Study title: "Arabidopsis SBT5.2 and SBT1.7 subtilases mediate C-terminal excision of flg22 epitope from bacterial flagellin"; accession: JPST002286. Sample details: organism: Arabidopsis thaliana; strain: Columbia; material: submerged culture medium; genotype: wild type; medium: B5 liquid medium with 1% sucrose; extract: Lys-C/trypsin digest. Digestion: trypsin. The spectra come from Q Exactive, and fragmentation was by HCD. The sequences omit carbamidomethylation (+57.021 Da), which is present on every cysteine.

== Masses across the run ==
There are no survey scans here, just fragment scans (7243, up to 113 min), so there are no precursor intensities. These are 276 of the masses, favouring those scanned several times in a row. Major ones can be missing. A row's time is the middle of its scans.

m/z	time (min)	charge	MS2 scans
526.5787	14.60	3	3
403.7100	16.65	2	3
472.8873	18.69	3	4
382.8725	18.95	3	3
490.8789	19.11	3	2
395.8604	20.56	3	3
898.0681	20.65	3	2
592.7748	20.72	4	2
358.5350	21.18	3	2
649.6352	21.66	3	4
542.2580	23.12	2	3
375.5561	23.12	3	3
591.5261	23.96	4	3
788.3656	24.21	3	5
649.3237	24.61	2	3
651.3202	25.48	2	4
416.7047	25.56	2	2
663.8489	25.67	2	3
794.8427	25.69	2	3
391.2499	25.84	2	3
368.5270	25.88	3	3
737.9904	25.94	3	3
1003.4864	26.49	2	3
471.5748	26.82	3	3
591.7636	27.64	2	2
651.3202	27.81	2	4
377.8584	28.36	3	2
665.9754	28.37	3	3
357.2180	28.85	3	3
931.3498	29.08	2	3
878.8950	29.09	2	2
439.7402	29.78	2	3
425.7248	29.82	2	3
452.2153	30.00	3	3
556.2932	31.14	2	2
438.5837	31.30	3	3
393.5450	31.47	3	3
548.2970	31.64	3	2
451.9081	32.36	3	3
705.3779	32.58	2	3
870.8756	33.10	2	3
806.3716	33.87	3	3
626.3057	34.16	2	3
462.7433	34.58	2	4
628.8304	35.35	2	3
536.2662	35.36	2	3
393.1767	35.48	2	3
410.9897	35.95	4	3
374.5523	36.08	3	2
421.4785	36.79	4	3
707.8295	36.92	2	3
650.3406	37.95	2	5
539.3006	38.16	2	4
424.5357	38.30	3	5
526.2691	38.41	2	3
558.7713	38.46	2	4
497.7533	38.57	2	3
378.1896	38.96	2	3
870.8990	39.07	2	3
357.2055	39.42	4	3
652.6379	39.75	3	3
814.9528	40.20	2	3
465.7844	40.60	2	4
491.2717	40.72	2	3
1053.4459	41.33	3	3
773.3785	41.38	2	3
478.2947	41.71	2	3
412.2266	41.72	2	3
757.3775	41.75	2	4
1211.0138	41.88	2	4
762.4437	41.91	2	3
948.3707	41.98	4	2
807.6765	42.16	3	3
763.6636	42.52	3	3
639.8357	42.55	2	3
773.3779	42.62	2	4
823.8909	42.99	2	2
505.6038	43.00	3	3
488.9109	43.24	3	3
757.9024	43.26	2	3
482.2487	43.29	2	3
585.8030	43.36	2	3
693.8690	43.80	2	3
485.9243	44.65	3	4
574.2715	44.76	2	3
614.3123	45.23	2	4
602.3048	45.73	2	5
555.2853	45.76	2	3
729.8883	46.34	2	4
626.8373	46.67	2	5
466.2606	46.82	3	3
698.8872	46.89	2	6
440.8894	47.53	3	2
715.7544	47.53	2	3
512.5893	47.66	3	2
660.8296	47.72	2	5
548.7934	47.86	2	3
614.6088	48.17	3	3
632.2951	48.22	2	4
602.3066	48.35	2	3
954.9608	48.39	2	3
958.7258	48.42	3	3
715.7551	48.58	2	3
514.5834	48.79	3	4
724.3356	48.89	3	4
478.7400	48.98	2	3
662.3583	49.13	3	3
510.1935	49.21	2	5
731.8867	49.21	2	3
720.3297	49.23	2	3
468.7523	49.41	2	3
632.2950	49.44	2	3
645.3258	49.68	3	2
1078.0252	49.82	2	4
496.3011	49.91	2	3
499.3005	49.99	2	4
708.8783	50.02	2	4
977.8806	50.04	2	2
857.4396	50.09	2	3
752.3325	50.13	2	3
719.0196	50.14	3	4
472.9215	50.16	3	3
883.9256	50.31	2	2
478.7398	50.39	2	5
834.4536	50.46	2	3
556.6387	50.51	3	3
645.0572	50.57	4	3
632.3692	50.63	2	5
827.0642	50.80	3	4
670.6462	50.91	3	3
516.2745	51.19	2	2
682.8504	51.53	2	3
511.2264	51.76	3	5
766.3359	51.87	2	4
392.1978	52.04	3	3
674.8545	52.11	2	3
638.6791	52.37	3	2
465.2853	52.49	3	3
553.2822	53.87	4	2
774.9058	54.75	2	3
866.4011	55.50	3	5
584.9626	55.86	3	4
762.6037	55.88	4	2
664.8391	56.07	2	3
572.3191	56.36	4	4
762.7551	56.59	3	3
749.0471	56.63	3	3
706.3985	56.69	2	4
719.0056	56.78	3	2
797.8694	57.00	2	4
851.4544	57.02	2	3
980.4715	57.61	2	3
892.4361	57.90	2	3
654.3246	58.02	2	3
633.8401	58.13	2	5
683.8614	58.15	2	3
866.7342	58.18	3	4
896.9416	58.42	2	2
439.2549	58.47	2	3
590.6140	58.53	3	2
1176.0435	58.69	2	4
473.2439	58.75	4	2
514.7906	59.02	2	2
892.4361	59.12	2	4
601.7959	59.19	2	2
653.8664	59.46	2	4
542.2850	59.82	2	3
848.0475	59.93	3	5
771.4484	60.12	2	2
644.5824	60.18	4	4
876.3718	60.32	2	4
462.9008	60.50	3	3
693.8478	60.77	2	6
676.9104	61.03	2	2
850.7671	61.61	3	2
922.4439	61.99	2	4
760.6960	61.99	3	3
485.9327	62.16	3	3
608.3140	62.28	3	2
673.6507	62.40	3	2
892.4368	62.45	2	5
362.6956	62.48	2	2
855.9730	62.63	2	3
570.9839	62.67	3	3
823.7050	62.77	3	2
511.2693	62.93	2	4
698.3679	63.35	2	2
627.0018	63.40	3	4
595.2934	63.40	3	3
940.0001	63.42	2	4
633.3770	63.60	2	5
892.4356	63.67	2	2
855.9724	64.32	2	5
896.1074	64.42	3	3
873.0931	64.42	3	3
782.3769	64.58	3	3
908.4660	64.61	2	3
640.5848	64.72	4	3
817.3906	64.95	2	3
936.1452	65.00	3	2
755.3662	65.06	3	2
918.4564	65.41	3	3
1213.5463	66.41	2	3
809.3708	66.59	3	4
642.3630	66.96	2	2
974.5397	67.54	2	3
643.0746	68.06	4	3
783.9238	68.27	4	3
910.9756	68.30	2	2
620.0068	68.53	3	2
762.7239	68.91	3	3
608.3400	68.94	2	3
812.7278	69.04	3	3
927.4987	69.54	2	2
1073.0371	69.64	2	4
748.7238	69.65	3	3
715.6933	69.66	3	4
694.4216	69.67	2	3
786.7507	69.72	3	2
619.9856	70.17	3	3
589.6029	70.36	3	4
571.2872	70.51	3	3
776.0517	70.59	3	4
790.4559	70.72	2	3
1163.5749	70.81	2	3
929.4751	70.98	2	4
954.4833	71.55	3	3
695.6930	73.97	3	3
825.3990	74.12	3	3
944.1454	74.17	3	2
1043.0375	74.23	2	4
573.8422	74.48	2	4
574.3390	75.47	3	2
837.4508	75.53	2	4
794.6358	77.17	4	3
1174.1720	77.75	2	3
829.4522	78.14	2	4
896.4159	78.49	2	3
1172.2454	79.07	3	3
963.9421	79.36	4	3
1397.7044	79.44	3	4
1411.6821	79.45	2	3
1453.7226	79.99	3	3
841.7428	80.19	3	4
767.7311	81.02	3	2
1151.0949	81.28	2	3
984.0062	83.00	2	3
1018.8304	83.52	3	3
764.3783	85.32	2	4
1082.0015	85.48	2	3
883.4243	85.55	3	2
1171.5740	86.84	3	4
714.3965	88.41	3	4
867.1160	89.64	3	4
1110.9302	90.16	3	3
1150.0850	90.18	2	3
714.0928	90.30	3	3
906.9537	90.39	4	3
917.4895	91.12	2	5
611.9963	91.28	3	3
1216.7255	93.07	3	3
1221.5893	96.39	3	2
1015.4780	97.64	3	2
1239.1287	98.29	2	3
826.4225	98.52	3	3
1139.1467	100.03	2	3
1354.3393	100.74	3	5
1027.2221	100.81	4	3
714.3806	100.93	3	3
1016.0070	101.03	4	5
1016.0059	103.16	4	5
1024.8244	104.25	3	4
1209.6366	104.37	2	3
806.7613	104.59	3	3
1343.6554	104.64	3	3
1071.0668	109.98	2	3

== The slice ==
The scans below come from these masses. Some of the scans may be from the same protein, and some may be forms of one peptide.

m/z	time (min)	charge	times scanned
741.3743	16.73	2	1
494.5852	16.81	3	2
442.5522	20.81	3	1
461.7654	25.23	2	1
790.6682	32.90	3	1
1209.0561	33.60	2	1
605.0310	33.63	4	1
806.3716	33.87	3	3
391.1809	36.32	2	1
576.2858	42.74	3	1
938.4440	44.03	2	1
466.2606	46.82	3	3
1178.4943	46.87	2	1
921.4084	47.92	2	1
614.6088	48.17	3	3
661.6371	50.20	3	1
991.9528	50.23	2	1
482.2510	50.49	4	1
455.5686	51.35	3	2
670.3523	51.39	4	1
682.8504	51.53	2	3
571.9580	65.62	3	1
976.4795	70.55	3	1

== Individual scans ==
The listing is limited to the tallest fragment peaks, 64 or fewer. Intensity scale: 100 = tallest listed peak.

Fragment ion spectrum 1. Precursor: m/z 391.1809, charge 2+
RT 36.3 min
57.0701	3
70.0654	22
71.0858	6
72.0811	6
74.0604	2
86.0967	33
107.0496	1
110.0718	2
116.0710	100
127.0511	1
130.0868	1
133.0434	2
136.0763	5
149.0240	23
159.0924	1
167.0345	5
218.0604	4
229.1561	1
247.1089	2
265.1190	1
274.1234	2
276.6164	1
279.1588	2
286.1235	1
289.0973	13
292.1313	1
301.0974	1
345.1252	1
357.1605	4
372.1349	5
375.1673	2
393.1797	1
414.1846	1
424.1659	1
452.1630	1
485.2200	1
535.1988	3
Leading candidate: CGAYTLP
Estimated confidence: firm
Lower-ranked matches: n/a
Protein: At3g53980 (F5K20_280, Q9M329, Arabidopsis thaliana)
Peak identities: 116.0710 (y1), 229.1561 (y2), 218.0604 (b2), 289.0973 (b3), 452.1630 (b4), 535.1988 (b5-H2O), 133.0434 (a1), 424.1659 (a4), 247.1089 (internal YT-H2O), 265.1190 (internal YT), 292.1313 (internal GAY), 393.1797 (internal GAYT), 70.0654 (P immonium), 74.0604 (T immonium), 86.0967 (L/I immonium), 136.0763 (Y immonium)

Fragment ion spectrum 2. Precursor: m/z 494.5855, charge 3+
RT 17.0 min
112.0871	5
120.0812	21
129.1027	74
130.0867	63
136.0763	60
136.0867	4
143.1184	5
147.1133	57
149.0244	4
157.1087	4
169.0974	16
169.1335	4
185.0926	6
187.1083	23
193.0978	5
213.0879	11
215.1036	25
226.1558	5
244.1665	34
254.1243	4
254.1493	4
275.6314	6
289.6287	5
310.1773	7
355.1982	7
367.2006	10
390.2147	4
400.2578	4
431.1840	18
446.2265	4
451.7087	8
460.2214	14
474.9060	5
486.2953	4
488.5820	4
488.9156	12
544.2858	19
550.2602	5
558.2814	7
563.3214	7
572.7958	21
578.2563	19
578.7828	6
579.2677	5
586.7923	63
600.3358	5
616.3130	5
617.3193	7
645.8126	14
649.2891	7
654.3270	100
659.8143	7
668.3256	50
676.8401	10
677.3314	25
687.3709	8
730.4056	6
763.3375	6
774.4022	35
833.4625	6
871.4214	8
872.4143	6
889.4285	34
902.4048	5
Leading candidate: RCNFANRPVGYK
Estimated confidence: firm
Lower-ranked matches: n/a
Protein: At3g53980 (F5K20_280, Q9M329, Arabidopsis thaliana)
Peak identities: 147.1133 (y1), 310.1773 (y2), 367.2006 (y3), 563.3214 (y5), 833.4625 (y7), 431.1840 (b3), 578.2563 (b4), 289.6287 (b4 2+), 649.2891 (b5), 763.3375 (b6), 460.2214 (b7 2+), 558.2814 (b9 2+), 586.7923 (b10 2+), 668.3256 (b11 2+), 129.1027 (y1-H2O), 130.0867 (y1-NH3), 902.4048 (b7-NH3), 451.7087 (b7-NH3 2+), 659.8143 (b11-NH3 2+), 550.2602 (a4), 488.5820 (prec-H2O 3+), 488.9156 (prec-NH3 3+), 254.1493 (internal PVG), 112.0871 (R-NH3 immonium), 120.0812 (F immonium), 136.0763 (Y immonium)

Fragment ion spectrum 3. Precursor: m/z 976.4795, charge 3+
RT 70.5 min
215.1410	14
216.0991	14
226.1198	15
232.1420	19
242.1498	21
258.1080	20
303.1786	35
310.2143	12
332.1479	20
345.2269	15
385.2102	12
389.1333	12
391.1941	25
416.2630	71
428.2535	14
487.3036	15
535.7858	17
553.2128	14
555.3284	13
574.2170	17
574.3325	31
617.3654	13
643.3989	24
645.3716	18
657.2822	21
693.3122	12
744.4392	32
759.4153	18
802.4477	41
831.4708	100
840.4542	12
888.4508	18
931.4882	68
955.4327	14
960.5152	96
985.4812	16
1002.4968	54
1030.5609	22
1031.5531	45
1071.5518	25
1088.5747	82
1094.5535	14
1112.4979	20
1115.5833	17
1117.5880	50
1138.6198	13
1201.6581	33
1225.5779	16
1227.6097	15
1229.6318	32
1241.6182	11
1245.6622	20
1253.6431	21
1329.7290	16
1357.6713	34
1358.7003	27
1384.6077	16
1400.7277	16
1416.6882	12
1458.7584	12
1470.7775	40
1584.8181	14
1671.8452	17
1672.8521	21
Leading candidate: IDEVNSSHTELSQELQSVEGQLISER
Estimated confidence: good
Lower-ranked matches: n/a
Protein: At5g04420 (T32M21_20, Q9LZ83, Arabidopsis thaliana)
Peak identities: 391.1941 (y3), 617.3654 (y5), 802.4477 (y7), 931.4882 (y8), 1030.5609 (y9), 1117.5880 (y10), 1245.6622 (y11), 1112.4979 (b10), 1225.5779 (b11), 1470.7775 (y13-NH3), 1227.6097 (y22-NH3 2+)

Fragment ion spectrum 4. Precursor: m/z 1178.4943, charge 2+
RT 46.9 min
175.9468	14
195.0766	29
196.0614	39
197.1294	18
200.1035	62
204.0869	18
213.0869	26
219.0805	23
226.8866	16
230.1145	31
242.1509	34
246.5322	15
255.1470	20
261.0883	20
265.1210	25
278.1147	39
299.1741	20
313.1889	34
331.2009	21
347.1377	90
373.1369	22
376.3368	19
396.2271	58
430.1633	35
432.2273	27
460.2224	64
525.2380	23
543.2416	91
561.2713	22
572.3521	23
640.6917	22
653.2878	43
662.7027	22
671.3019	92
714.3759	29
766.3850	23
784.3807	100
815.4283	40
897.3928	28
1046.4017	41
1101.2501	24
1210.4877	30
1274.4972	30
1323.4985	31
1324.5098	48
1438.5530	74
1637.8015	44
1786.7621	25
Leading candidate: GAAM(+15.99)ITELDPSHGSCQYEYNP
Estimated confidence: good
Lower-ranked matches: n/a
Protein: X8 domain-containing protein (At5g35740, A0A178U7T5, Arabidopsis thaliana)
Peak identities: 230.1145 (y2), 1438.5530 (y12), 200.1035 (b3), 347.1377 (b4), 460.2224 (b5), 561.2713 (b6), 213.0869 (y2-NH3), 1323.4985 (y11-H2O), 1324.5098 (y11-NH3), 396.2271 (b5-CH4SO), 432.2273 (a5)

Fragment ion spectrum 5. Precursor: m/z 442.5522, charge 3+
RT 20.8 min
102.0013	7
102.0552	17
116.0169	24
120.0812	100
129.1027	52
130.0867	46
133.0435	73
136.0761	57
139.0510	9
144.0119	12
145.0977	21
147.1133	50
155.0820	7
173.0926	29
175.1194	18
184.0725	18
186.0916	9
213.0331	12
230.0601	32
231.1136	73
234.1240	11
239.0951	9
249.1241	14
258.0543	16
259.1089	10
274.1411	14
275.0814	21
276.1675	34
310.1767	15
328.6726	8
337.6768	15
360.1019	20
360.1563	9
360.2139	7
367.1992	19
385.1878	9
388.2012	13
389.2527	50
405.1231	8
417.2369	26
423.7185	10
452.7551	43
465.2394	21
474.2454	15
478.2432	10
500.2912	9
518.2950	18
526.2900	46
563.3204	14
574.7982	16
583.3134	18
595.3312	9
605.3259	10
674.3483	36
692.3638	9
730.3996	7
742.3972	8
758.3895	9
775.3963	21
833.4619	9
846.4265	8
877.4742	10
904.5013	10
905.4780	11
Compared with scan 2, the neutral mass is about 156.10 Da lighter. The peaks in common include scan 2's y1, y2, y3, y5 and y7. Moved by the same mass: that scan's b3 to 275.0814 (b2 here).
Leading candidate: CNFANRPVGYK
Estimated confidence: firm
Lower-ranked matches: n/a
Protein: At3g53980 (F5K20_280, Q9M329, Arabidopsis thaliana)
Peak identities: 147.1133 (y1), 310.1767 (y2), 367.1992 (y3), 563.3204 (y5), 360.2139 (y6 2+), 833.4619 (y7), 417.2369 (y7 2+), 904.5013 (y8), 452.7551 (y8 2+), 526.2900 (y9 2+), 583.3134 (y10 2+), 275.0814 (b2), 129.1027 (y1-H2O), 130.0867 (y1-NH3), 574.7982 (y10-NH3 2+), 258.0543 (b2-NH3), 405.1231 (b3-NH3), 133.0435 (a1), 120.0812 (F immonium), 136.0761 (Y immonium)

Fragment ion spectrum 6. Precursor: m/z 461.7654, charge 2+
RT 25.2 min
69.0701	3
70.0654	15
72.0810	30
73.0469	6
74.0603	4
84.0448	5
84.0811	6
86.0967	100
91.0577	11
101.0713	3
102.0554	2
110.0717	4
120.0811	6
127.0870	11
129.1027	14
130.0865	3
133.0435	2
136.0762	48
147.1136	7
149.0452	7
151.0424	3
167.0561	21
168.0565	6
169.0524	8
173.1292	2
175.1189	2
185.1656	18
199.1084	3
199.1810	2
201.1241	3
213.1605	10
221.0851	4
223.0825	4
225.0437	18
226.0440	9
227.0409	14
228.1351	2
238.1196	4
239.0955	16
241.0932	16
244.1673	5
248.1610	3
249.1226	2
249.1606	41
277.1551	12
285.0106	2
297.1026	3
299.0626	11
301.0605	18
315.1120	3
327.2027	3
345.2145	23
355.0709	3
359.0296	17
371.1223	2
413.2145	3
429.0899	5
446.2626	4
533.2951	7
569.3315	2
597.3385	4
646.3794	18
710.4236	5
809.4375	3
Leading candidate: IYLSTPTK
Estimated confidence: firm
Lower-ranked matches: n/a
Protein: glucose-6-phosphate 1-epimerase (At5g57330, A0A178UC08, Arabidopsis thaliana)
Peak identities: 147.1136 (y1), 248.1610 (y2), 345.2145 (y3), 446.2626 (y4), 533.2951 (y5), 646.3794 (y6), 809.4375 (y7), 277.1551 (b2), 129.1027 (y1-H2O), 130.0865 (y1-NH3), 327.2027 (y3-H2O), 249.1606 (a2), 173.1292 (internal LS-CO), 199.1084 (internal TP), 201.1241 (internal LS), 70.0654 (P immonium), 74.0603 (T immonium), 84.0811 (K-NH3 immonium), 86.0967 (L/I immonium), 136.0762 (Y immonium)

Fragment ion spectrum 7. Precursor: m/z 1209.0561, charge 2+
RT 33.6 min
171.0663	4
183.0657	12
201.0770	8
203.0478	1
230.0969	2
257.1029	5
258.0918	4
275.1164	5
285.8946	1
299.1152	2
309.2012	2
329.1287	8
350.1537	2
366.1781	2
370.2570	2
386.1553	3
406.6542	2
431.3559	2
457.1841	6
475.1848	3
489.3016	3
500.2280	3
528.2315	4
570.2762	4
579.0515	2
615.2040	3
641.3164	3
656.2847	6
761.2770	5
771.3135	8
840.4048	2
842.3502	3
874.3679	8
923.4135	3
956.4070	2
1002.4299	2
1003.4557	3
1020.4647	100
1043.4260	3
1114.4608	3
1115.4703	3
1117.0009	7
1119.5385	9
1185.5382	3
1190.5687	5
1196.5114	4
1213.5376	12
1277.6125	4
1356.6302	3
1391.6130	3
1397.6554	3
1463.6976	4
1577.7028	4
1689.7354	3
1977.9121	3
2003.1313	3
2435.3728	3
Leading candidate: LAPCAGAAQDANSAVPGGCCTQIK
Estimated confidence: good
Lower-ranked matches: n/a
Protein: At3g53980 (F5K20_280, Q9M329, Arabidopsis thaliana)
Peak identities: 489.3016 (y4), 923.4135 (y8), 1020.4647 (y9), 1119.5385 (y10), 1190.5687 (y11), 1277.6125 (y12), 1577.7028 (y15), 1117.0009 (y22 2+), 570.2762 (b6), 641.3164 (b7), 840.4048 (b9), 1397.6554 (b15), 1003.4557 (y9-NH3), 230.0969 (internal PC-CO), 258.0918 (internal PC), 329.1287 (internal APC)

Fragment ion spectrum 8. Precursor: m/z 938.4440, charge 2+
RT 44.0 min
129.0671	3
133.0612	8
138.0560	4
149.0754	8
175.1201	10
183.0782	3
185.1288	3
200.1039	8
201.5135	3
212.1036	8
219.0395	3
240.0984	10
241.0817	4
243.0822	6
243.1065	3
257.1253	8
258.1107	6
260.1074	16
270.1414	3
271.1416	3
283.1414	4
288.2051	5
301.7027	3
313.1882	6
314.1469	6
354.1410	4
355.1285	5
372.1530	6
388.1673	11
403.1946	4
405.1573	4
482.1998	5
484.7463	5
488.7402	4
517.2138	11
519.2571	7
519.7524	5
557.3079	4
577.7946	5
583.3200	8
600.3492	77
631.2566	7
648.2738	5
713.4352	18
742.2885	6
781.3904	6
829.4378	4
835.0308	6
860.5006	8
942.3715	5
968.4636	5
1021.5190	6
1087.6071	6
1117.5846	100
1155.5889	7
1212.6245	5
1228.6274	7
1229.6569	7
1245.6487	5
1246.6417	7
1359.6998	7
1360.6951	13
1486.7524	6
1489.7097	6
Leading candidate: MQQENQPCFLPNTIR
Estimated confidence: firm
Lower-ranked matches: n/a
Protein: X8 domain-containing protein (At5g35740, A0A178U7T5, Arabidopsis thaliana)
Peak identities: 175.1201 (y1), 288.2051 (y2), 600.3492 (y5), 713.4352 (y6), 860.5006 (y7), 1117.5846 (y9), 1245.6487 (y10), 1359.6998 (y11), 260.1074 (b2), 388.1673 (b3), 517.2138 (b4), 631.2566 (b5), 583.3200 (y5-NH3), 1228.6274 (y10-NH3), 243.0822 (b2-NH3), 742.2885 (b6-NH3), 212.1036 (internal PN), 240.0984 (internal QE-H2O), 257.1253 (internal QQ), 258.1107 (internal QE), 354.1410 (internal QEN-H2O), 372.1530 (internal QEN), 1246.6417 (y10 M+1)

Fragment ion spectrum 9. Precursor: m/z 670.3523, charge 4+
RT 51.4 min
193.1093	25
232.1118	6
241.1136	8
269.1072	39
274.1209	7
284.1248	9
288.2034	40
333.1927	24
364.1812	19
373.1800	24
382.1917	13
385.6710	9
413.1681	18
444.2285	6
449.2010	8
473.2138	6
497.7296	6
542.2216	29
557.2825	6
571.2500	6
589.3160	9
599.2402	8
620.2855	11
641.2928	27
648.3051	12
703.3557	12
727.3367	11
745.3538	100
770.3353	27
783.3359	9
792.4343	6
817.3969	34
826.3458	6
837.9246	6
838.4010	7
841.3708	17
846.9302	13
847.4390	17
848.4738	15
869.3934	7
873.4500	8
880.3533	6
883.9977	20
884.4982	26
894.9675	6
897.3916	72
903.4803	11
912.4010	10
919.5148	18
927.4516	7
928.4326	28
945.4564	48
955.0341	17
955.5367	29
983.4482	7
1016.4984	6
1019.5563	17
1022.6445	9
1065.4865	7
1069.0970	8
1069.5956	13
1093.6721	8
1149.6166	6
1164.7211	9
Leading candidate: HMLCVEAAAIERPITLKPGEEWK
Estimated confidence: firm
Lower-ranked matches: n/a
Protein: glucose-6-phosphate 1-epimerase (At5g57330, A0A178UC08, Arabidopsis thaliana)
Peak identities: 333.1927 (y2), 648.3051 (y5), 745.3538 (y6), 373.1800 (y6 2+), 873.4500 (y7), 848.4738 (y14 2+), 883.9977 (y15 2+), 919.5148 (y16 2+), 955.0341 (y17 2+), 1019.5563 (y18 2+), 1069.0970 (y19 2+), 269.1072 (b2), 382.1917 (b3), 542.2216 (b4), 641.2928 (b5), 770.3353 (b6), 385.6710 (b6 2+), 841.3708 (b7), 912.4010 (b8), 983.4482 (b9), 846.9302 (b15 2+), 903.4803 (b16 2+), 444.2285 (y3-H2O), 727.3367 (y6-H2O), 364.1812 (b3-H2O), 837.9246 (b15-H2O 2+), 894.9675 (b16-NH3 2+), 241.1136 (a2), 274.1209 (internal LC), 284.1248 (internal PGE), 413.1681 (internal PGEE), 847.4390 (b15 2+ M+1), 884.4982 (y15 2+ M+1), 955.5367 (y17 2+ M+1), 1069.5956 (y19 2+ M+1)
Further peaks fit a co-eluting peptide: ATYHFYNPAQNNWDLR (3+), giving 288.2034 (y2), 473.2138 (b4), 620.2855 (b5), 703.3557 (y5), 817.3969 (y6), 897.3916 (b7), 945.4564 (y7), 1016.4984 (y8), 1065.4865 (b9)

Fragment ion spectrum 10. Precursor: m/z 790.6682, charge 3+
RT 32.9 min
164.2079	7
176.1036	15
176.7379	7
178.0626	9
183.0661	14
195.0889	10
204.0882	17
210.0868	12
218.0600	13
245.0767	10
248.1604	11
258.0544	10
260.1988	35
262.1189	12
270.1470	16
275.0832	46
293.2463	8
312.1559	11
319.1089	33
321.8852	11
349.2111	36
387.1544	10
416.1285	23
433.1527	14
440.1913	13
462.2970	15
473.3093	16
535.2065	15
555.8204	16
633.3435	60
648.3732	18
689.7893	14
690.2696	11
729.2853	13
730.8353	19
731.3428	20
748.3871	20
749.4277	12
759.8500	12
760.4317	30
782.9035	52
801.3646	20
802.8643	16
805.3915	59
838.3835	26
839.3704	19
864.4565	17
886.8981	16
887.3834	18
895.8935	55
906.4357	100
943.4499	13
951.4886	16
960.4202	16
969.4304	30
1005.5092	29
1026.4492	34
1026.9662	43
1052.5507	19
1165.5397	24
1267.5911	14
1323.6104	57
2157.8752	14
Leading candidate: TGCNFDASGHGTCVTGDCGGVLK
Estimated confidence: firm
Lower-ranked matches: n/a
Protein: 1-acylglycerol-3-phosphate O-acyltransferase (AT9943_LOCUS5530, A0A7G2E653, Arabidopsis thaliana)
Peak identities: 260.1988 (y2), 473.3093 (y5), 633.3435 (y6), 805.3915 (y8), 906.4357 (y9), 1005.5092 (y10), 1165.5397 (y11), 1323.6104 (y13), 730.8353 (y14 2+), 802.8643 (y16 2+), 838.3835 (y17 2+), 895.8935 (y18 2+), 969.4304 (y19 2+), 1026.4492 (y20 2+), 319.1089 (b3), 433.1527 (b4), 731.3428 (y7-NH3), 886.8981 (y18-H2O 2+), 887.3834 (y18-NH3 2+), 960.4202 (y19-H2O 2+), 416.1285 (b4-NH3), 195.0889 (internal GH), 218.0600 (internal GC), 262.1189 (internal NF), 275.0832 (internal CN)

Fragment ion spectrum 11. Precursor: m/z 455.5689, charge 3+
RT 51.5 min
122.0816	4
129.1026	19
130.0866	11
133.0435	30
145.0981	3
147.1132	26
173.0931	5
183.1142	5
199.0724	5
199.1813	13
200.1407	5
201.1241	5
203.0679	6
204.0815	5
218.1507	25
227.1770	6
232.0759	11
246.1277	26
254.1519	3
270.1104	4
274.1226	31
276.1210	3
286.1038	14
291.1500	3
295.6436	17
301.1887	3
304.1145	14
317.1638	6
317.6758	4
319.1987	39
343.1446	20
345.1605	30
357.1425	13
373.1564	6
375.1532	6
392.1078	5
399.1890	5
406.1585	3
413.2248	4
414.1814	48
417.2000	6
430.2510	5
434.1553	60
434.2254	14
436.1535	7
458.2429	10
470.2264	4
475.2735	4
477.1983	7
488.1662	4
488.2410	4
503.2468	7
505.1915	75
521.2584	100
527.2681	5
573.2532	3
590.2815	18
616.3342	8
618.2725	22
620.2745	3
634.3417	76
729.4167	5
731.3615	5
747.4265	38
Leading candidate: CLCAILLSDTAK
Estimated confidence: firm
Lower-ranked matches: n/a
Protein: At3g53980 (F5K20_280, Q9M329, Arabidopsis thaliana)
Peak identities: 147.1132 (y1), 218.1507 (y2), 319.1987 (y3), 434.2254 (y4), 521.2584 (y5), 634.3417 (y6), 317.6758 (y6 2+), 747.4265 (y7), 274.1226 (b2), 434.1553 (b3), 505.1915 (b4), 618.2725 (b5), 731.3615 (b6), 129.1026 (y1-H2O), 130.0866 (y1-NH3), 200.1407 (y2-H2O), 201.1241 (y2-NH3), 301.1887 (y3-H2O), 417.2000 (y4-NH3), 503.2468 (y5-H2O), 616.3342 (y6-H2O), 729.4167 (y7-H2O), 133.0435 (a1), 246.1277 (a2), 406.1585 (a3), 477.1983 (a4), 590.2815 (a5), 145.0981 (internal TA-CO), 173.0931 (internal TA), 199.1813 (internal IL-CO), 203.0679 (internal SD), 204.0815 (internal CA-CO), 227.1770 (internal IL), 232.0759 (internal CA), 286.1038 (internal SDT-H2O), 304.1145 (internal SDT), 345.1605 (internal LCA), 375.1532 (internal SDTA), 458.2429 (internal LCAI)

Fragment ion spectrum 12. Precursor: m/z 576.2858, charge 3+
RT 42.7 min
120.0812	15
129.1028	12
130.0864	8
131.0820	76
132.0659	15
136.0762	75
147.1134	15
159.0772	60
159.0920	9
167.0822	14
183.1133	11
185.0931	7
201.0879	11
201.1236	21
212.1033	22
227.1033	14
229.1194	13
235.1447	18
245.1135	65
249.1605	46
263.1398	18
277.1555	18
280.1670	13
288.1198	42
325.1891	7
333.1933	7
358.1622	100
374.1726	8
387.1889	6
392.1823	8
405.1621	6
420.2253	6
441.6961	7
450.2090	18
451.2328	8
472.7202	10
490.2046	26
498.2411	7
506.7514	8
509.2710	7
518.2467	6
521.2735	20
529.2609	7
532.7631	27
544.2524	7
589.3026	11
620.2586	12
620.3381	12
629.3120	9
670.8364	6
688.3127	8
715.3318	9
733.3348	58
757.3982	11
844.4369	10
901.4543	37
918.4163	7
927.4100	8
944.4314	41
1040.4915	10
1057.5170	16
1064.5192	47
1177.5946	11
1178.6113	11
Leading candidate: SAEVYLYGSHVTSWK
Estimated confidence: firm
Lower-ranked matches: n/a
Protein: glucose-6-phosphate 1-epimerase (At5g57330, A0A178UC08, Arabidopsis thaliana)
Peak identities: 147.1134 (y1), 333.1933 (y2), 420.2253 (y3), 521.2735 (y4), 620.3381 (y5), 757.3982 (y6), 844.4369 (y7), 901.4543 (y8), 451.2328 (y8 2+), 1064.5192 (y9), 532.7631 (y9 2+), 1177.5946 (y10), 589.3026 (y10 2+), 670.8364 (y11 2+), 159.0772 (b2), 288.1198 (b3), 387.1889 (b4), 129.1028 (y1-H2O), 130.0864 (y1-NH3), 131.0820 (a2), 183.1133 (internal VT-H2O), 201.0879 (internal AE), 201.1236 (internal VT), 229.1194 (internal EV), 235.1447 (internal VY-CO), 249.1605 (internal YL-CO), 263.1398 (internal VY), 277.1555 (internal YL), 374.1726 (internal EVY-H2O), 392.1823 (internal EVY), 136.0762 (Y immonium), 159.0920 (W immonium)

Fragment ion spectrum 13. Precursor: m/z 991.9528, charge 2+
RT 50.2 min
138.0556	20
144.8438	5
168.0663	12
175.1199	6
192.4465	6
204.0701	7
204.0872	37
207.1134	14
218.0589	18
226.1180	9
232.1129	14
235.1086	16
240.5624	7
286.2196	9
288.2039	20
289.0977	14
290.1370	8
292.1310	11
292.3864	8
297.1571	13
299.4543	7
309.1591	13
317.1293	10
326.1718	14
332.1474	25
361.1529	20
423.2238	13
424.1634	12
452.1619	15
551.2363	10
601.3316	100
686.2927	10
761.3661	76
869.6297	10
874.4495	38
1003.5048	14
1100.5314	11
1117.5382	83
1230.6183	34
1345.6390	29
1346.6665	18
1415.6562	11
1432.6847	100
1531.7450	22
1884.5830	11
Leading candidate: YAGCVSDINEICPSELR
Estimated confidence: firm
Lower-ranked matches: n/a
Protein: 1-acylglycerol-3-phosphate O-acyltransferase (AT9943_LOCUS5530, A0A7G2E653, Arabidopsis thaliana)
Peak identities: 175.1199 (y1), 288.2039 (y2), 601.3316 (y5), 761.3661 (y6), 874.4495 (y7), 1003.5048 (y8), 1117.5382 (y9), 1230.6183 (y10), 1345.6390 (y11), 1432.6847 (y12), 1531.7450 (y13), 235.1086 (b2), 292.1310 (b3), 452.1619 (b4), 551.2363 (b5), 1415.6562 (y12-NH3), 207.1134 (a2), 218.0589 (internal GC), 289.0977 (internal AGC), 317.1293 (internal GCV)

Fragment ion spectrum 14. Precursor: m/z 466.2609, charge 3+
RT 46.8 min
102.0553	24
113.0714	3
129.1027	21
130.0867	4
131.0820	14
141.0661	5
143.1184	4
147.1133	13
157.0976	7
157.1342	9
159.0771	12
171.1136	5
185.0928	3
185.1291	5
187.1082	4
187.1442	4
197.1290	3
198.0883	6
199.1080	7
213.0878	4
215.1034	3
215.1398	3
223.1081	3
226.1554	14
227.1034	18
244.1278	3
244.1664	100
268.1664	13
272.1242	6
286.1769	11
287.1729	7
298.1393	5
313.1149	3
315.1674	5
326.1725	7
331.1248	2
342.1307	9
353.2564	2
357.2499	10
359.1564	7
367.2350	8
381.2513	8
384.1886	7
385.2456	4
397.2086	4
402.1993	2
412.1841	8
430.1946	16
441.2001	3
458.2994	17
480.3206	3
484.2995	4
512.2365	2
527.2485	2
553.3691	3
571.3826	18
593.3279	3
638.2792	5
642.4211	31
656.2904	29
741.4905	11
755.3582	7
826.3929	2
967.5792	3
Leading candidate: ASGVDPEVALTIPK
Estimated confidence: firm
Lower-ranked matches: n/a
Protein: At3g53980 (F5K20_280, Q9M329, Arabidopsis thaliana)
Peak identities: 147.1133 (y1), 244.1664 (y2), 357.2499 (y3), 458.2994 (y4), 571.3826 (y5), 642.4211 (y6), 741.4905 (y7), 967.5792 (y9), 484.2995 (y9 2+), 159.0771 (b2), 315.1674 (b4), 430.1946 (b5), 527.2485 (b6), 656.2904 (b7), 755.3582 (b8), 826.3929 (b9), 129.1027 (y1-H2O), 130.0867 (y1-NH3), 226.1554 (y2-H2O), 553.3691 (y5-H2O), 141.0661 (b2-H2O), 198.0883 (b3-H2O), 412.1841 (b5-H2O), 638.2792 (b7-H2O), 131.0820 (a2), 287.1729 (a4), 402.1993 (a5), 143.1184 (internal VA-CO), 157.0976 (internal GV), 157.1342 (internal AL-CO), 171.1136 (internal VA), 185.0928 (internal DP-CO), 185.1291 (internal AL), 187.1082 (internal VD-CO), 187.1442 (internal LT-CO), 197.1290 (internal LT-H2O), 199.1080 (internal PE-CO), 213.0878 (internal DP), 215.1034 (internal VD), 215.1398 (internal LT), 227.1034 (internal PE), 244.1278 (internal SGV), 268.1664 (internal ALT-H2O), 272.1242 (internal GVD), 286.1769 (internal ALT), 326.1725 (internal PEV), 342.1307 (internal DPE), 359.1564 (internal SGVD), 385.2456 (internal VALT), 397.2086 (internal PEVA), 441.2001 (internal VDPE), 102.0553 (E immonium)

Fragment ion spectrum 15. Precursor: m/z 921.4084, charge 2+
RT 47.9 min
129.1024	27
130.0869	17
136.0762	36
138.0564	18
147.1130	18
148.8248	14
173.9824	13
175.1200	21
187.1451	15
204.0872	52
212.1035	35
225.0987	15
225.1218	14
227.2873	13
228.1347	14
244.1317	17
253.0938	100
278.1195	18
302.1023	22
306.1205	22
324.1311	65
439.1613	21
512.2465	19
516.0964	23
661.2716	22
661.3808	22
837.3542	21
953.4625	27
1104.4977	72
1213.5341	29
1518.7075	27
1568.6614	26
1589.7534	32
Leading candidate: DHASFAFNSYYQTYK
Estimated confidence: good
Lower-ranked matches: n/a
Protein: X8 domain-containing protein (At5g35740, A0A178U7T5, Arabidopsis thaliana)
Peak identities: 147.1130 (y1), 1213.5341 (y9), 1518.7075 (y12), 1589.7534 (y13), 253.0938 (b2), 324.1311 (b3), 129.1024 (y1-H2O), 130.0869 (y1-NH3), 306.1205 (b3-H2O), 225.0987 (a2), 136.0762 (Y immonium)

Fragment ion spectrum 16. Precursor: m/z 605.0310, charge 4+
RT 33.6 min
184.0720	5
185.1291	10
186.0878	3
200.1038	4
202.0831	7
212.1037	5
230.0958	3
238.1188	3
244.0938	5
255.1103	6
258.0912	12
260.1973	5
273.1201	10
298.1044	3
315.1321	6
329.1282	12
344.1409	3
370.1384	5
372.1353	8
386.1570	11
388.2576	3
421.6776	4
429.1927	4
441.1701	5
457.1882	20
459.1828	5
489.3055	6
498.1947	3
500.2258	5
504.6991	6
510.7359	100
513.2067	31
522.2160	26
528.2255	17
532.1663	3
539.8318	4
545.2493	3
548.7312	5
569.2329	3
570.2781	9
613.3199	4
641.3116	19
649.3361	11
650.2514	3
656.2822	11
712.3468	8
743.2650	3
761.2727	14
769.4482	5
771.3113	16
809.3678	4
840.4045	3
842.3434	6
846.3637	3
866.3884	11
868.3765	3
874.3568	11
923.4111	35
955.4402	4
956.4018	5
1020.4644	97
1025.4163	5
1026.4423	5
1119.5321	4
Same neutral mass as scan 7, at another charge and at about the same time. Shared peaks include scan 7's b6, b7, b9, y4, y8, y9 and y10.
Leading candidate: LAPCAGAAQDANSAVPGGCCTQIK
Estimated confidence: firm
Lower-ranked matches: n/a
Protein: At3g53980 (F5K20_280, Q9M329, Arabidopsis thaliana)
Peak identities: 260.1973 (y2), 388.2576 (y3), 489.3055 (y4), 649.3361 (y5), 809.3678 (y6), 866.3884 (y7), 923.4111 (y8), 1020.4644 (y9), 510.7359 (y9 2+), 1119.5321 (y10), 185.1291 (b2), 570.2781 (b6), 641.3116 (b7), 712.3468 (b8), 840.4045 (b9), 955.4402 (b10), 184.0720 (internal NS-H2O), 186.0878 (internal AN), 200.1038 (internal AQ), 202.0831 (internal NS), 212.1037 (internal PGG), 230.0958 (internal PC-CO), 244.0938 (internal QD), 255.1103 (internal ANS-H2O), 258.0912 (internal PC), 273.1201 (internal ANS), 315.1321 (internal AQD), 329.1282 (internal APC), 372.1353 (internal PGGC), 457.1882 (internal PCAGA), 528.2255 (internal PCAGAA), 532.1663 (internal PGGCC)

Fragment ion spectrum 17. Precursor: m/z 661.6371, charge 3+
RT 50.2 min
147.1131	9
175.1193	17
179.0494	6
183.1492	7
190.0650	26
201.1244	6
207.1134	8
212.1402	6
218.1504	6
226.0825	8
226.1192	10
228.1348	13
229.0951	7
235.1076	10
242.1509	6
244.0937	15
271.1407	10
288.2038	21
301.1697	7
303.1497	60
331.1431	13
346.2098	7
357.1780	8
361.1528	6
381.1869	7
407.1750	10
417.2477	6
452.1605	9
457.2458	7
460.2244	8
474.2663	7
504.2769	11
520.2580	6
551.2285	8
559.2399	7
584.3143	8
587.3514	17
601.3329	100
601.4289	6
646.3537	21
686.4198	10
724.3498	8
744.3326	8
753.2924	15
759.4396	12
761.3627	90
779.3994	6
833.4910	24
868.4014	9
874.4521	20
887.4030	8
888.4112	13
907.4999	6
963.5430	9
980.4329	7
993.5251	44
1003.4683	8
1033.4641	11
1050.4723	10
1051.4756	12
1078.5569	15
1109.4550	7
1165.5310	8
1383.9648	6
The same neutral mass as scan 13, at another charge and at about the same time. Shared peaks include scan 13's b2, b4, b5, y1, y2, y5, y6 and y7.
Leading candidate: YAGCVSDINEICPSELR
Estimated confidence: firm
Lower-ranked matches: n/a
Protein: 1-acylglycerol-3-phosphate O-acyltransferase (AT9943_LOCUS5530, A0A7G2E653, Arabidopsis thaliana)
Peak identities: 175.1193 (y1), 288.2038 (y2), 417.2477 (y3), 504.2769 (y4), 601.3329 (y5), 301.1697 (y5 2+), 761.3627 (y6), 381.1869 (y6 2+), 874.4521 (y7), 235.1076 (b2), 452.1605 (b4), 551.2285 (b5), 753.2924 (b7), 980.4329 (b9), 1109.4550 (b10), 584.3143 (y5-NH3), 744.3326 (y6-NH3), 207.1134 (a2), 226.0825 (internal NE-H2O), 228.1348 (internal IN), 244.0937 (internal NE), 357.1780 (internal INE)

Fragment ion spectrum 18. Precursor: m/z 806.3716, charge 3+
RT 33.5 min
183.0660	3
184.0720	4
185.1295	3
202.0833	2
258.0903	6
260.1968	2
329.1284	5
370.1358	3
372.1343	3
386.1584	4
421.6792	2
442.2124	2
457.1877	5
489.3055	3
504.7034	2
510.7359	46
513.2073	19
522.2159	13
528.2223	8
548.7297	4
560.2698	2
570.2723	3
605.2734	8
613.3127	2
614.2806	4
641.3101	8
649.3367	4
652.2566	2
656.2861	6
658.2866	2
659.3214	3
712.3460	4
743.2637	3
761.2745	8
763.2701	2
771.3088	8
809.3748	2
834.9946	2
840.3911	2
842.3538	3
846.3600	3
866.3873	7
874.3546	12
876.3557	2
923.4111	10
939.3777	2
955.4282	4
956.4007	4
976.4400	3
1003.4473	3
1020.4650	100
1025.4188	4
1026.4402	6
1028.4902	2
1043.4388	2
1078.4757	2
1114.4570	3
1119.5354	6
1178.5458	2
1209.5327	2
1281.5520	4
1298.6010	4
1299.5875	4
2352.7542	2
Same neutral mass as scan 16, in a different charge state and at about the same time. Shared peaks include that scan's y4, y5, y6, y7, y8, y9, y9 2+ and y10.
Leading candidate: LAPCAGAAQDANSAVPGGCCTQIK
Estimated confidence: firm
Lower-ranked matches: n/a
Protein: At3g53980 (F5K20_280, Q9M329, Arabidopsis thaliana)
Peak identities: 260.1968 (y2), 489.3055 (y4), 649.3367 (y5), 809.3748 (y6), 866.3873 (y7), 923.4111 (y8), 1020.4650 (y9), 510.7359 (y9 2+), 1119.5354 (y10), 560.2698 (y10 2+), 185.1295 (b2), 442.2124 (b4), 570.2723 (b6), 641.3101 (b7), 712.3460 (b8), 955.4282 (b10), 1298.6010 (b14), 1003.4473 (y9-NH3), 1209.5327 (b13-H2O), 1281.5520 (b14-NH3), 613.3127 (a7), 184.0720 (internal NS-H2O), 202.0833 (internal NS), 258.0903 (internal PC), 329.1284 (internal APC), 372.1343 (internal PGGC), 457.1877 (internal PCAGA), 528.2223 (internal PCAGAA)

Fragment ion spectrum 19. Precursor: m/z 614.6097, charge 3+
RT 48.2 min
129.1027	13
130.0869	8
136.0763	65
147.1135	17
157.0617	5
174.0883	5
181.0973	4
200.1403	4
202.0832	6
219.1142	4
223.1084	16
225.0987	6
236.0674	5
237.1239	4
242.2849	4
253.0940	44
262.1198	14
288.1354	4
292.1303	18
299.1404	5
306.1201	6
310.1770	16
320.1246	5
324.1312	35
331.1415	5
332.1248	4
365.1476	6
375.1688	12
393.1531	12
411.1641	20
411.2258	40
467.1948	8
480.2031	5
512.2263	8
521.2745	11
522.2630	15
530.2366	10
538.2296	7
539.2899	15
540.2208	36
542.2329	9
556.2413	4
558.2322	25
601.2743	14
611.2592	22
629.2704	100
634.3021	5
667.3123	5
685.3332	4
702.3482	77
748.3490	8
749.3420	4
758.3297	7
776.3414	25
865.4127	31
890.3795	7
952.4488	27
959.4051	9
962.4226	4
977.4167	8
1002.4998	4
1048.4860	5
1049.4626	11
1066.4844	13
The same neutral mass as scan 15, at another charge and at about the same time. Recurring here: scan 15's b2, b3 and y1.
Leading candidate: DHASFAFNSYYQTYK
Estimated confidence: firm
Lower-ranked matches: n/a
Protein: X8 domain-containing protein (At5g35740, A0A178U7T5, Arabidopsis thaliana)
Peak identities: 147.1135 (y1), 310.1770 (y2), 411.2258 (y3), 539.2899 (y4), 702.3482 (y5), 865.4127 (y6), 952.4488 (y7), 1066.4844 (y8), 253.0940 (b2), 324.1312 (b3), 411.1641 (b4), 558.2322 (b5), 629.2704 (b6), 776.3414 (b7), 890.3795 (b8), 977.4167 (b9), 129.1027 (y1-H2O), 130.0869 (y1-NH3), 521.2745 (y4-H2O), 522.2630 (y4-NH3), 1048.4860 (y8-H2O), 1049.4626 (y8-NH3), 306.1201 (b3-H2O), 393.1531 (b4-H2O), 540.2208 (b5-H2O), 611.2592 (b6-H2O), 758.3297 (b7-H2O), 959.4051 (b9-H2O), 480.2031 (b9-H2O 2+), 225.0987 (a2), 530.2366 (a5), 601.2743 (a6), 748.3490 (a7), 174.0883 (internal NS-CO), 202.0832 (internal NS), 219.1142 (internal FA), 262.1198 (internal FN), 292.1303 (internal YQ), 365.1476 (internal NSY), 556.2413 (internal YYQT), 136.0763 (Y immonium)

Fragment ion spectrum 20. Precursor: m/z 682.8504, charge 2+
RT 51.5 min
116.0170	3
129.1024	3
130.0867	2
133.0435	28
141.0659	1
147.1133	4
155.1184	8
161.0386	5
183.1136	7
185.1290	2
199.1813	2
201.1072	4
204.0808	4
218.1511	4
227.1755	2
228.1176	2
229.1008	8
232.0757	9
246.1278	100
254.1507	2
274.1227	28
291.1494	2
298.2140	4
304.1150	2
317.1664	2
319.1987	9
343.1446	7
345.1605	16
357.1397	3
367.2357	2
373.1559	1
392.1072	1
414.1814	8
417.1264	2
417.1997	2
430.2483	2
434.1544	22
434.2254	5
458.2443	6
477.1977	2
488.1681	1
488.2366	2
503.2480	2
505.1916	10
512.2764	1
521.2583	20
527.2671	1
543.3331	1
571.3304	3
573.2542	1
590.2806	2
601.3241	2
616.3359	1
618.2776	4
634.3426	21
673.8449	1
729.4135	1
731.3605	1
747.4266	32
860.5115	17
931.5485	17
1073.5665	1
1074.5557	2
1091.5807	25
The same neutral mass as scan 11, in a different charge state and at about the same time. Shared peaks include that scan's b6, y1, y2, y3, y4, y5, y6 and y7.
Leading candidate: CLCAILLSDTAK
Estimated confidence: firm
Lower-ranked matches: n/a
Protein: At3g53980 (F5K20_280, Q9M329, Arabidopsis thaliana)
Peak identities: 147.1133 (y1), 218.1511 (y2), 319.1987 (y3), 434.2254 (y4), 521.2583 (y5), 634.3426 (y6), 747.4266 (y7), 860.5115 (y8), 931.5485 (y9), 1091.5807 (y10), 274.1227 (b2), 434.1544 (b3), 505.1916 (b4), 618.2776 (b5), 731.3605 (b6), 129.1024 (y1-H2O), 130.0867 (y1-NH3), 417.1997 (y4-NH3), 503.2480 (y5-H2O), 616.3359 (y6-H2O), 729.4135 (y7-H2O), 1073.5665 (y10-H2O), 1074.5557 (y10-NH3), 133.0435 (a1), 246.1278 (a2), 477.1977 (a4), 590.2806 (a5), 673.8449 (prec-H2O 2+), 185.1290 (internal AI), 199.1813 (internal IL-CO), 204.0808 (internal CA-CO), 227.1755 (internal IL), 232.0757 (internal CA), 298.2140 (internal AIL), 304.1150 (internal SDT), 345.1605 (internal LCA), 458.2443 (internal LCAI)

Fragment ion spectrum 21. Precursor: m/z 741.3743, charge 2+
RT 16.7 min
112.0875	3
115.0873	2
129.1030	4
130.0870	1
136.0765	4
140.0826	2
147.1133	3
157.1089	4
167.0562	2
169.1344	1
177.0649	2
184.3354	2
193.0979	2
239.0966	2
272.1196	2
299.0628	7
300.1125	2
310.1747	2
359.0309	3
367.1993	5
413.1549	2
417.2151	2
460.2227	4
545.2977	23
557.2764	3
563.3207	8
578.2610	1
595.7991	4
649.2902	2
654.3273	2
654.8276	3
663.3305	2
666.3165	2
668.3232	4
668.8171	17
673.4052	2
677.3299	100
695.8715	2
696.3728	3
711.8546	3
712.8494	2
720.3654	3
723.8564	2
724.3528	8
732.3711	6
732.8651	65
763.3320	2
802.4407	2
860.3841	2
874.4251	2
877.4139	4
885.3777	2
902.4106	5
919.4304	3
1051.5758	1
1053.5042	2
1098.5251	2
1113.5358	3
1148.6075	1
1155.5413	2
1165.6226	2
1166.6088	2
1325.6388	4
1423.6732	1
The same neutral mass as scan 2, in a different charge state and at about the same time. The peaks in common include scan 2's b5, b6, b7 2+, b11 2+, y1, y2, y3 and y5.
Leading candidate: RCNFANRPVGYK
Estimated confidence: firm
Lower-ranked matches: n/a
Protein: At3g53980 (F5K20_280, Q9M329, Arabidopsis thaliana)
Peak identities: 147.1133 (y1), 310.1747 (y2), 367.1993 (y3), 563.3207 (y5), 1051.5758 (y9), 1165.6226 (y10), 1325.6388 (y11), 663.3305 (y11 2+), 578.2610 (b4), 649.2902 (b5), 763.3320 (b6), 919.4304 (b7), 460.2227 (b7 2+), 668.3232 (b11 2+), 129.1030 (y1-H2O), 130.0870 (y1-NH3), 1148.6075 (y10-NH3), 300.1125 (b2-NH3), 902.4106 (b7-NH3), 1098.5251 (b9-NH3), 1155.5413 (b10-NH3), 732.3711 (prec-H2O 2+), 732.8651 (prec-NH3 2+), 417.2151 (internal PVGY), 112.0875 (R-NH3 immonium), 136.0765 (Y immonium)

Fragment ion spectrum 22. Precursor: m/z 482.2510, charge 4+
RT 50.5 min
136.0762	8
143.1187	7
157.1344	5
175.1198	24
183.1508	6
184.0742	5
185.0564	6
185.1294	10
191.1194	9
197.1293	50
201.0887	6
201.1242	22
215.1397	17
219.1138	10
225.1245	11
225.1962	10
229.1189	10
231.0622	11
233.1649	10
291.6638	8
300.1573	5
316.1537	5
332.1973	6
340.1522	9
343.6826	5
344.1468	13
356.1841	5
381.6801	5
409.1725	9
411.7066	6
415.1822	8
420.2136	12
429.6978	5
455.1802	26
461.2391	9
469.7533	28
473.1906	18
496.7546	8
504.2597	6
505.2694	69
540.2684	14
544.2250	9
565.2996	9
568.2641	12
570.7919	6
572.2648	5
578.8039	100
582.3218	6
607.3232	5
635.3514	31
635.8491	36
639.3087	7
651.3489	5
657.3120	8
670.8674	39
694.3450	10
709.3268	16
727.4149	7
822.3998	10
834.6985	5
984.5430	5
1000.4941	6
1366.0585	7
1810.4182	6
Leading candidate: EIDDIALFAVQEHNRR
Estimated confidence: firm
Lower-ranked matches: n/a
Protein: Cysteine proteinase inhibitor 7 (CYS7, Q8LC76, Arabidopsis thaliana)
Peak identities: 175.1198 (y1), 582.3218 (y4), 291.6638 (y4 2+), 356.1841 (y5 2+), 420.2136 (y6 2+), 469.7533 (y7 2+), 505.2694 (y8 2+), 578.8039 (y9 2+), 635.3514 (y10 2+), 670.8674 (y11 2+), 727.4149 (y12 2+), 473.1906 (b4), 657.3120 (b6), 565.2996 (y4-NH3), 694.3450 (y5-NH3), 822.3998 (y6-NH3), 411.7066 (y6-NH3 2+), 461.2391 (y7-NH3 2+), 496.7546 (y8-NH3 2+), 225.1245 (b2-H2O), 340.1522 (b3-H2O), 455.1802 (b4-H2O), 568.2641 (b5-H2O), 639.3087 (b6-H2O), 215.1397 (a2), 157.1344 (internal IA-CO), 185.1294 (internal IA), 191.1194 (internal FA-CO), 201.1242 (internal ID-CO), 219.1138 (internal FA), 229.1189 (internal ID), 231.0622 (internal DD), 300.1573 (internal DIA), 332.1973 (internal ALF), 344.1468 (internal IDD), 415.1822 (internal DDIA), 635.8491 (y10 2+ M+1)

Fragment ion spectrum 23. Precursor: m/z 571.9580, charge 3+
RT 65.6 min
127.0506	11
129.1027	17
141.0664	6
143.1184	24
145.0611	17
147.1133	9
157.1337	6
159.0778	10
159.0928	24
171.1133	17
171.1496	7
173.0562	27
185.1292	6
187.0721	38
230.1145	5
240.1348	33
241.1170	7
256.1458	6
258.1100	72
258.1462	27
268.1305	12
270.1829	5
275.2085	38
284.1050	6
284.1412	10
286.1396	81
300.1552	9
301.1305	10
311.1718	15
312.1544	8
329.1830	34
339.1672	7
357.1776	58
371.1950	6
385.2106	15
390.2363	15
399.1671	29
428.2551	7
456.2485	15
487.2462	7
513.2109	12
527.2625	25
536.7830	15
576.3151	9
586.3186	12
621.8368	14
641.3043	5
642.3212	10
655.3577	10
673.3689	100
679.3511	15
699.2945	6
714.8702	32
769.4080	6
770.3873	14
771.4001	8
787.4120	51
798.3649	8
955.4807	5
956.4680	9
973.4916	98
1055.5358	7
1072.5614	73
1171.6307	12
Leading candidate: DGLADAVVWNPWDKK
Estimated confidence: firm
Lower-ranked matches: n/a
Protein: glucose-6-phosphate 1-epimerase (At5g57330, A0A178UC08, Arabidopsis thaliana)
Peak identities: 147.1133 (y1), 275.2085 (y2), 390.2363 (y3), 576.3151 (y4), 673.3689 (y5), 787.4120 (y6), 973.4916 (y7), 487.2462 (y7 2+), 1072.5614 (y8), 536.7830 (y8 2+), 1171.6307 (y9), 586.3186 (y9 2+), 621.8368 (y10 2+), 679.3511 (y11 2+), 714.8702 (y12 2+), 173.0562 (b2), 286.1396 (b3), 357.1776 (b4), 129.1027 (y1-H2O), 655.3577 (y5-H2O), 769.4080 (y6-H2O), 770.3873 (y6-NH3), 955.4807 (y7-H2O), 956.4680 (y7-NH3), 1055.5358 (y8-NH3), 268.1305 (b3-H2O), 339.1672 (b4-H2O), 145.0611 (a2), 258.1462 (a3), 329.1830 (a4), 143.1184 (internal GL-CO), 157.1337 (internal LA-CO), 159.0778 (internal AD-CO), 171.1133 (internal GL), 185.1292 (internal LA), 187.0721 (internal AD), 256.1458 (internal PW-CO), 258.1100 (internal ADA), 270.1829 (internal AVV), 284.1412 (internal PW), 300.1552 (internal LAD), 301.1305 (internal WN), 371.1950 (internal LADA), 385.2106 (internal DAVV), 399.1671 (internal PWD), 513.2109 (internal NPWD), 527.2625 (internal PWDK), 159.0928 (W immonium)

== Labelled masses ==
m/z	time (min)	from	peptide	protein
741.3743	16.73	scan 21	RCNFANRPVGYK	At3g53980 (Q9M329)
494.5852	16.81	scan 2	RCNFANRPVGYK	At3g53980 (Q9M329)
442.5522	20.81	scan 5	CNFANRPVGYK	At3g53980 (Q9M329)
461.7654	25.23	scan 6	IYLSTPTK	glucose-6-phosphate 1-epimerase (A0A178UC08)
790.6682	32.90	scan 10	TGCNFDASGHGTCVTGDCGGVLK	1-acylglycerol-3-phosphate O-acyltransferase (A0A7G2E653)
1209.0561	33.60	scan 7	LAPCAGAAQDANSAVPGGCCTQIK	At3g53980 (Q9M329)
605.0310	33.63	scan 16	LAPCAGAAQDANSAVPGGCCTQIK	At3g53980 (Q9M329)
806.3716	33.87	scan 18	LAPCAGAAQDANSAVPGGCCTQIK	At3g53980 (Q9M329)
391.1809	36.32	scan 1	CGAYTLP	At3g53980 (Q9M329)
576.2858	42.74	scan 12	SAEVYLYGSHVTSWK	glucose-6-phosphate 1-epimerase (A0A178UC08)
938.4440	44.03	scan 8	MQQENQPCFLPNTIR	X8 domain-containing protein (A0A178U7T5)
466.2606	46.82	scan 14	ASGVDPEVALTIPK	At3g53980 (Q9M329)
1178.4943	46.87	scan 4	GAAM(+15.99)ITELDPSHGSCQYEYNP	X8 domain-containing protein (A0A178U7T5)
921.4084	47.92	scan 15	DHASFAFNSYYQTYK	X8 domain-containing protein (A0A178U7T5)
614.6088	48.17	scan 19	DHASFAFNSYYQTYK	X8 domain-containing protein (A0A178U7T5)
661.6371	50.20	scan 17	YAGCVSDINEICPSELR	1-acylglycerol-3-phosphate O-acyltransferase (A0A7G2E653)
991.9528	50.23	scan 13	YAGCVSDINEICPSELR	1-acylglycerol-3-phosphate O-acyltransferase (A0A7G2E653)
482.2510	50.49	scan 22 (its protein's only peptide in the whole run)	EIDDIALFAVQEHNRR	CYS7 (rests on one peptide)
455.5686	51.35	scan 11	CLCAILLSDTAK	At3g53980 (Q9M329)
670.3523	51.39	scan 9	HMLCVEAAAIERPITLKPGEEWK	glucose-6-phosphate 1-epimerase (A0A178UC08)
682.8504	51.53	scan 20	CLCAILLSDTAK	At3g53980 (Q9M329)
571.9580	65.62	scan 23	DGLADAVVWNPWDKK	glucose-6-phosphate 1-epimerase (A0A178UC08)
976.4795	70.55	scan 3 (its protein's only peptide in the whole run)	IDEVNSSHTELSQELQSVEGQLISER	At5g04420 (Q9LZ83) (rests on one peptide)

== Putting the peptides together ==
- Scans 1, 2, 5, 7, 11, 14, 16, 18, 20 and 21: 6 peptides of At3g53980 (F5K20_280, Q9M329, Arabidopsis thaliana). These scans cover residues 39-62 and 70-114 of its 114 residues.
- Scans 4, 8, 15 and 19: 3 peptides of X8 domain-containing protein (At5g35740, A0A178U7T5, Arabidopsis thaliana). These scans cover residues 60-89 and 99-119 of its 119 residues.
- Scans 6, 9, 12 and 23: 4 peptides of glucose-6-phosphate 1-epimerase (At5g57330, A0A178UC08, Arabidopsis thaliana). These scans cover residues 29-43, 214-221, 238-252 and 266-288 of its 312 residues.
- Scans 10, 13 and 17: 2 peptides of 1-acylglycerol-3-phosphate O-acyltransferase (AT9943_LOCUS5530, A0A7G2E653, Arabidopsis thaliana). These scans cover residues 433-455 and 506-522 of its 602 residues.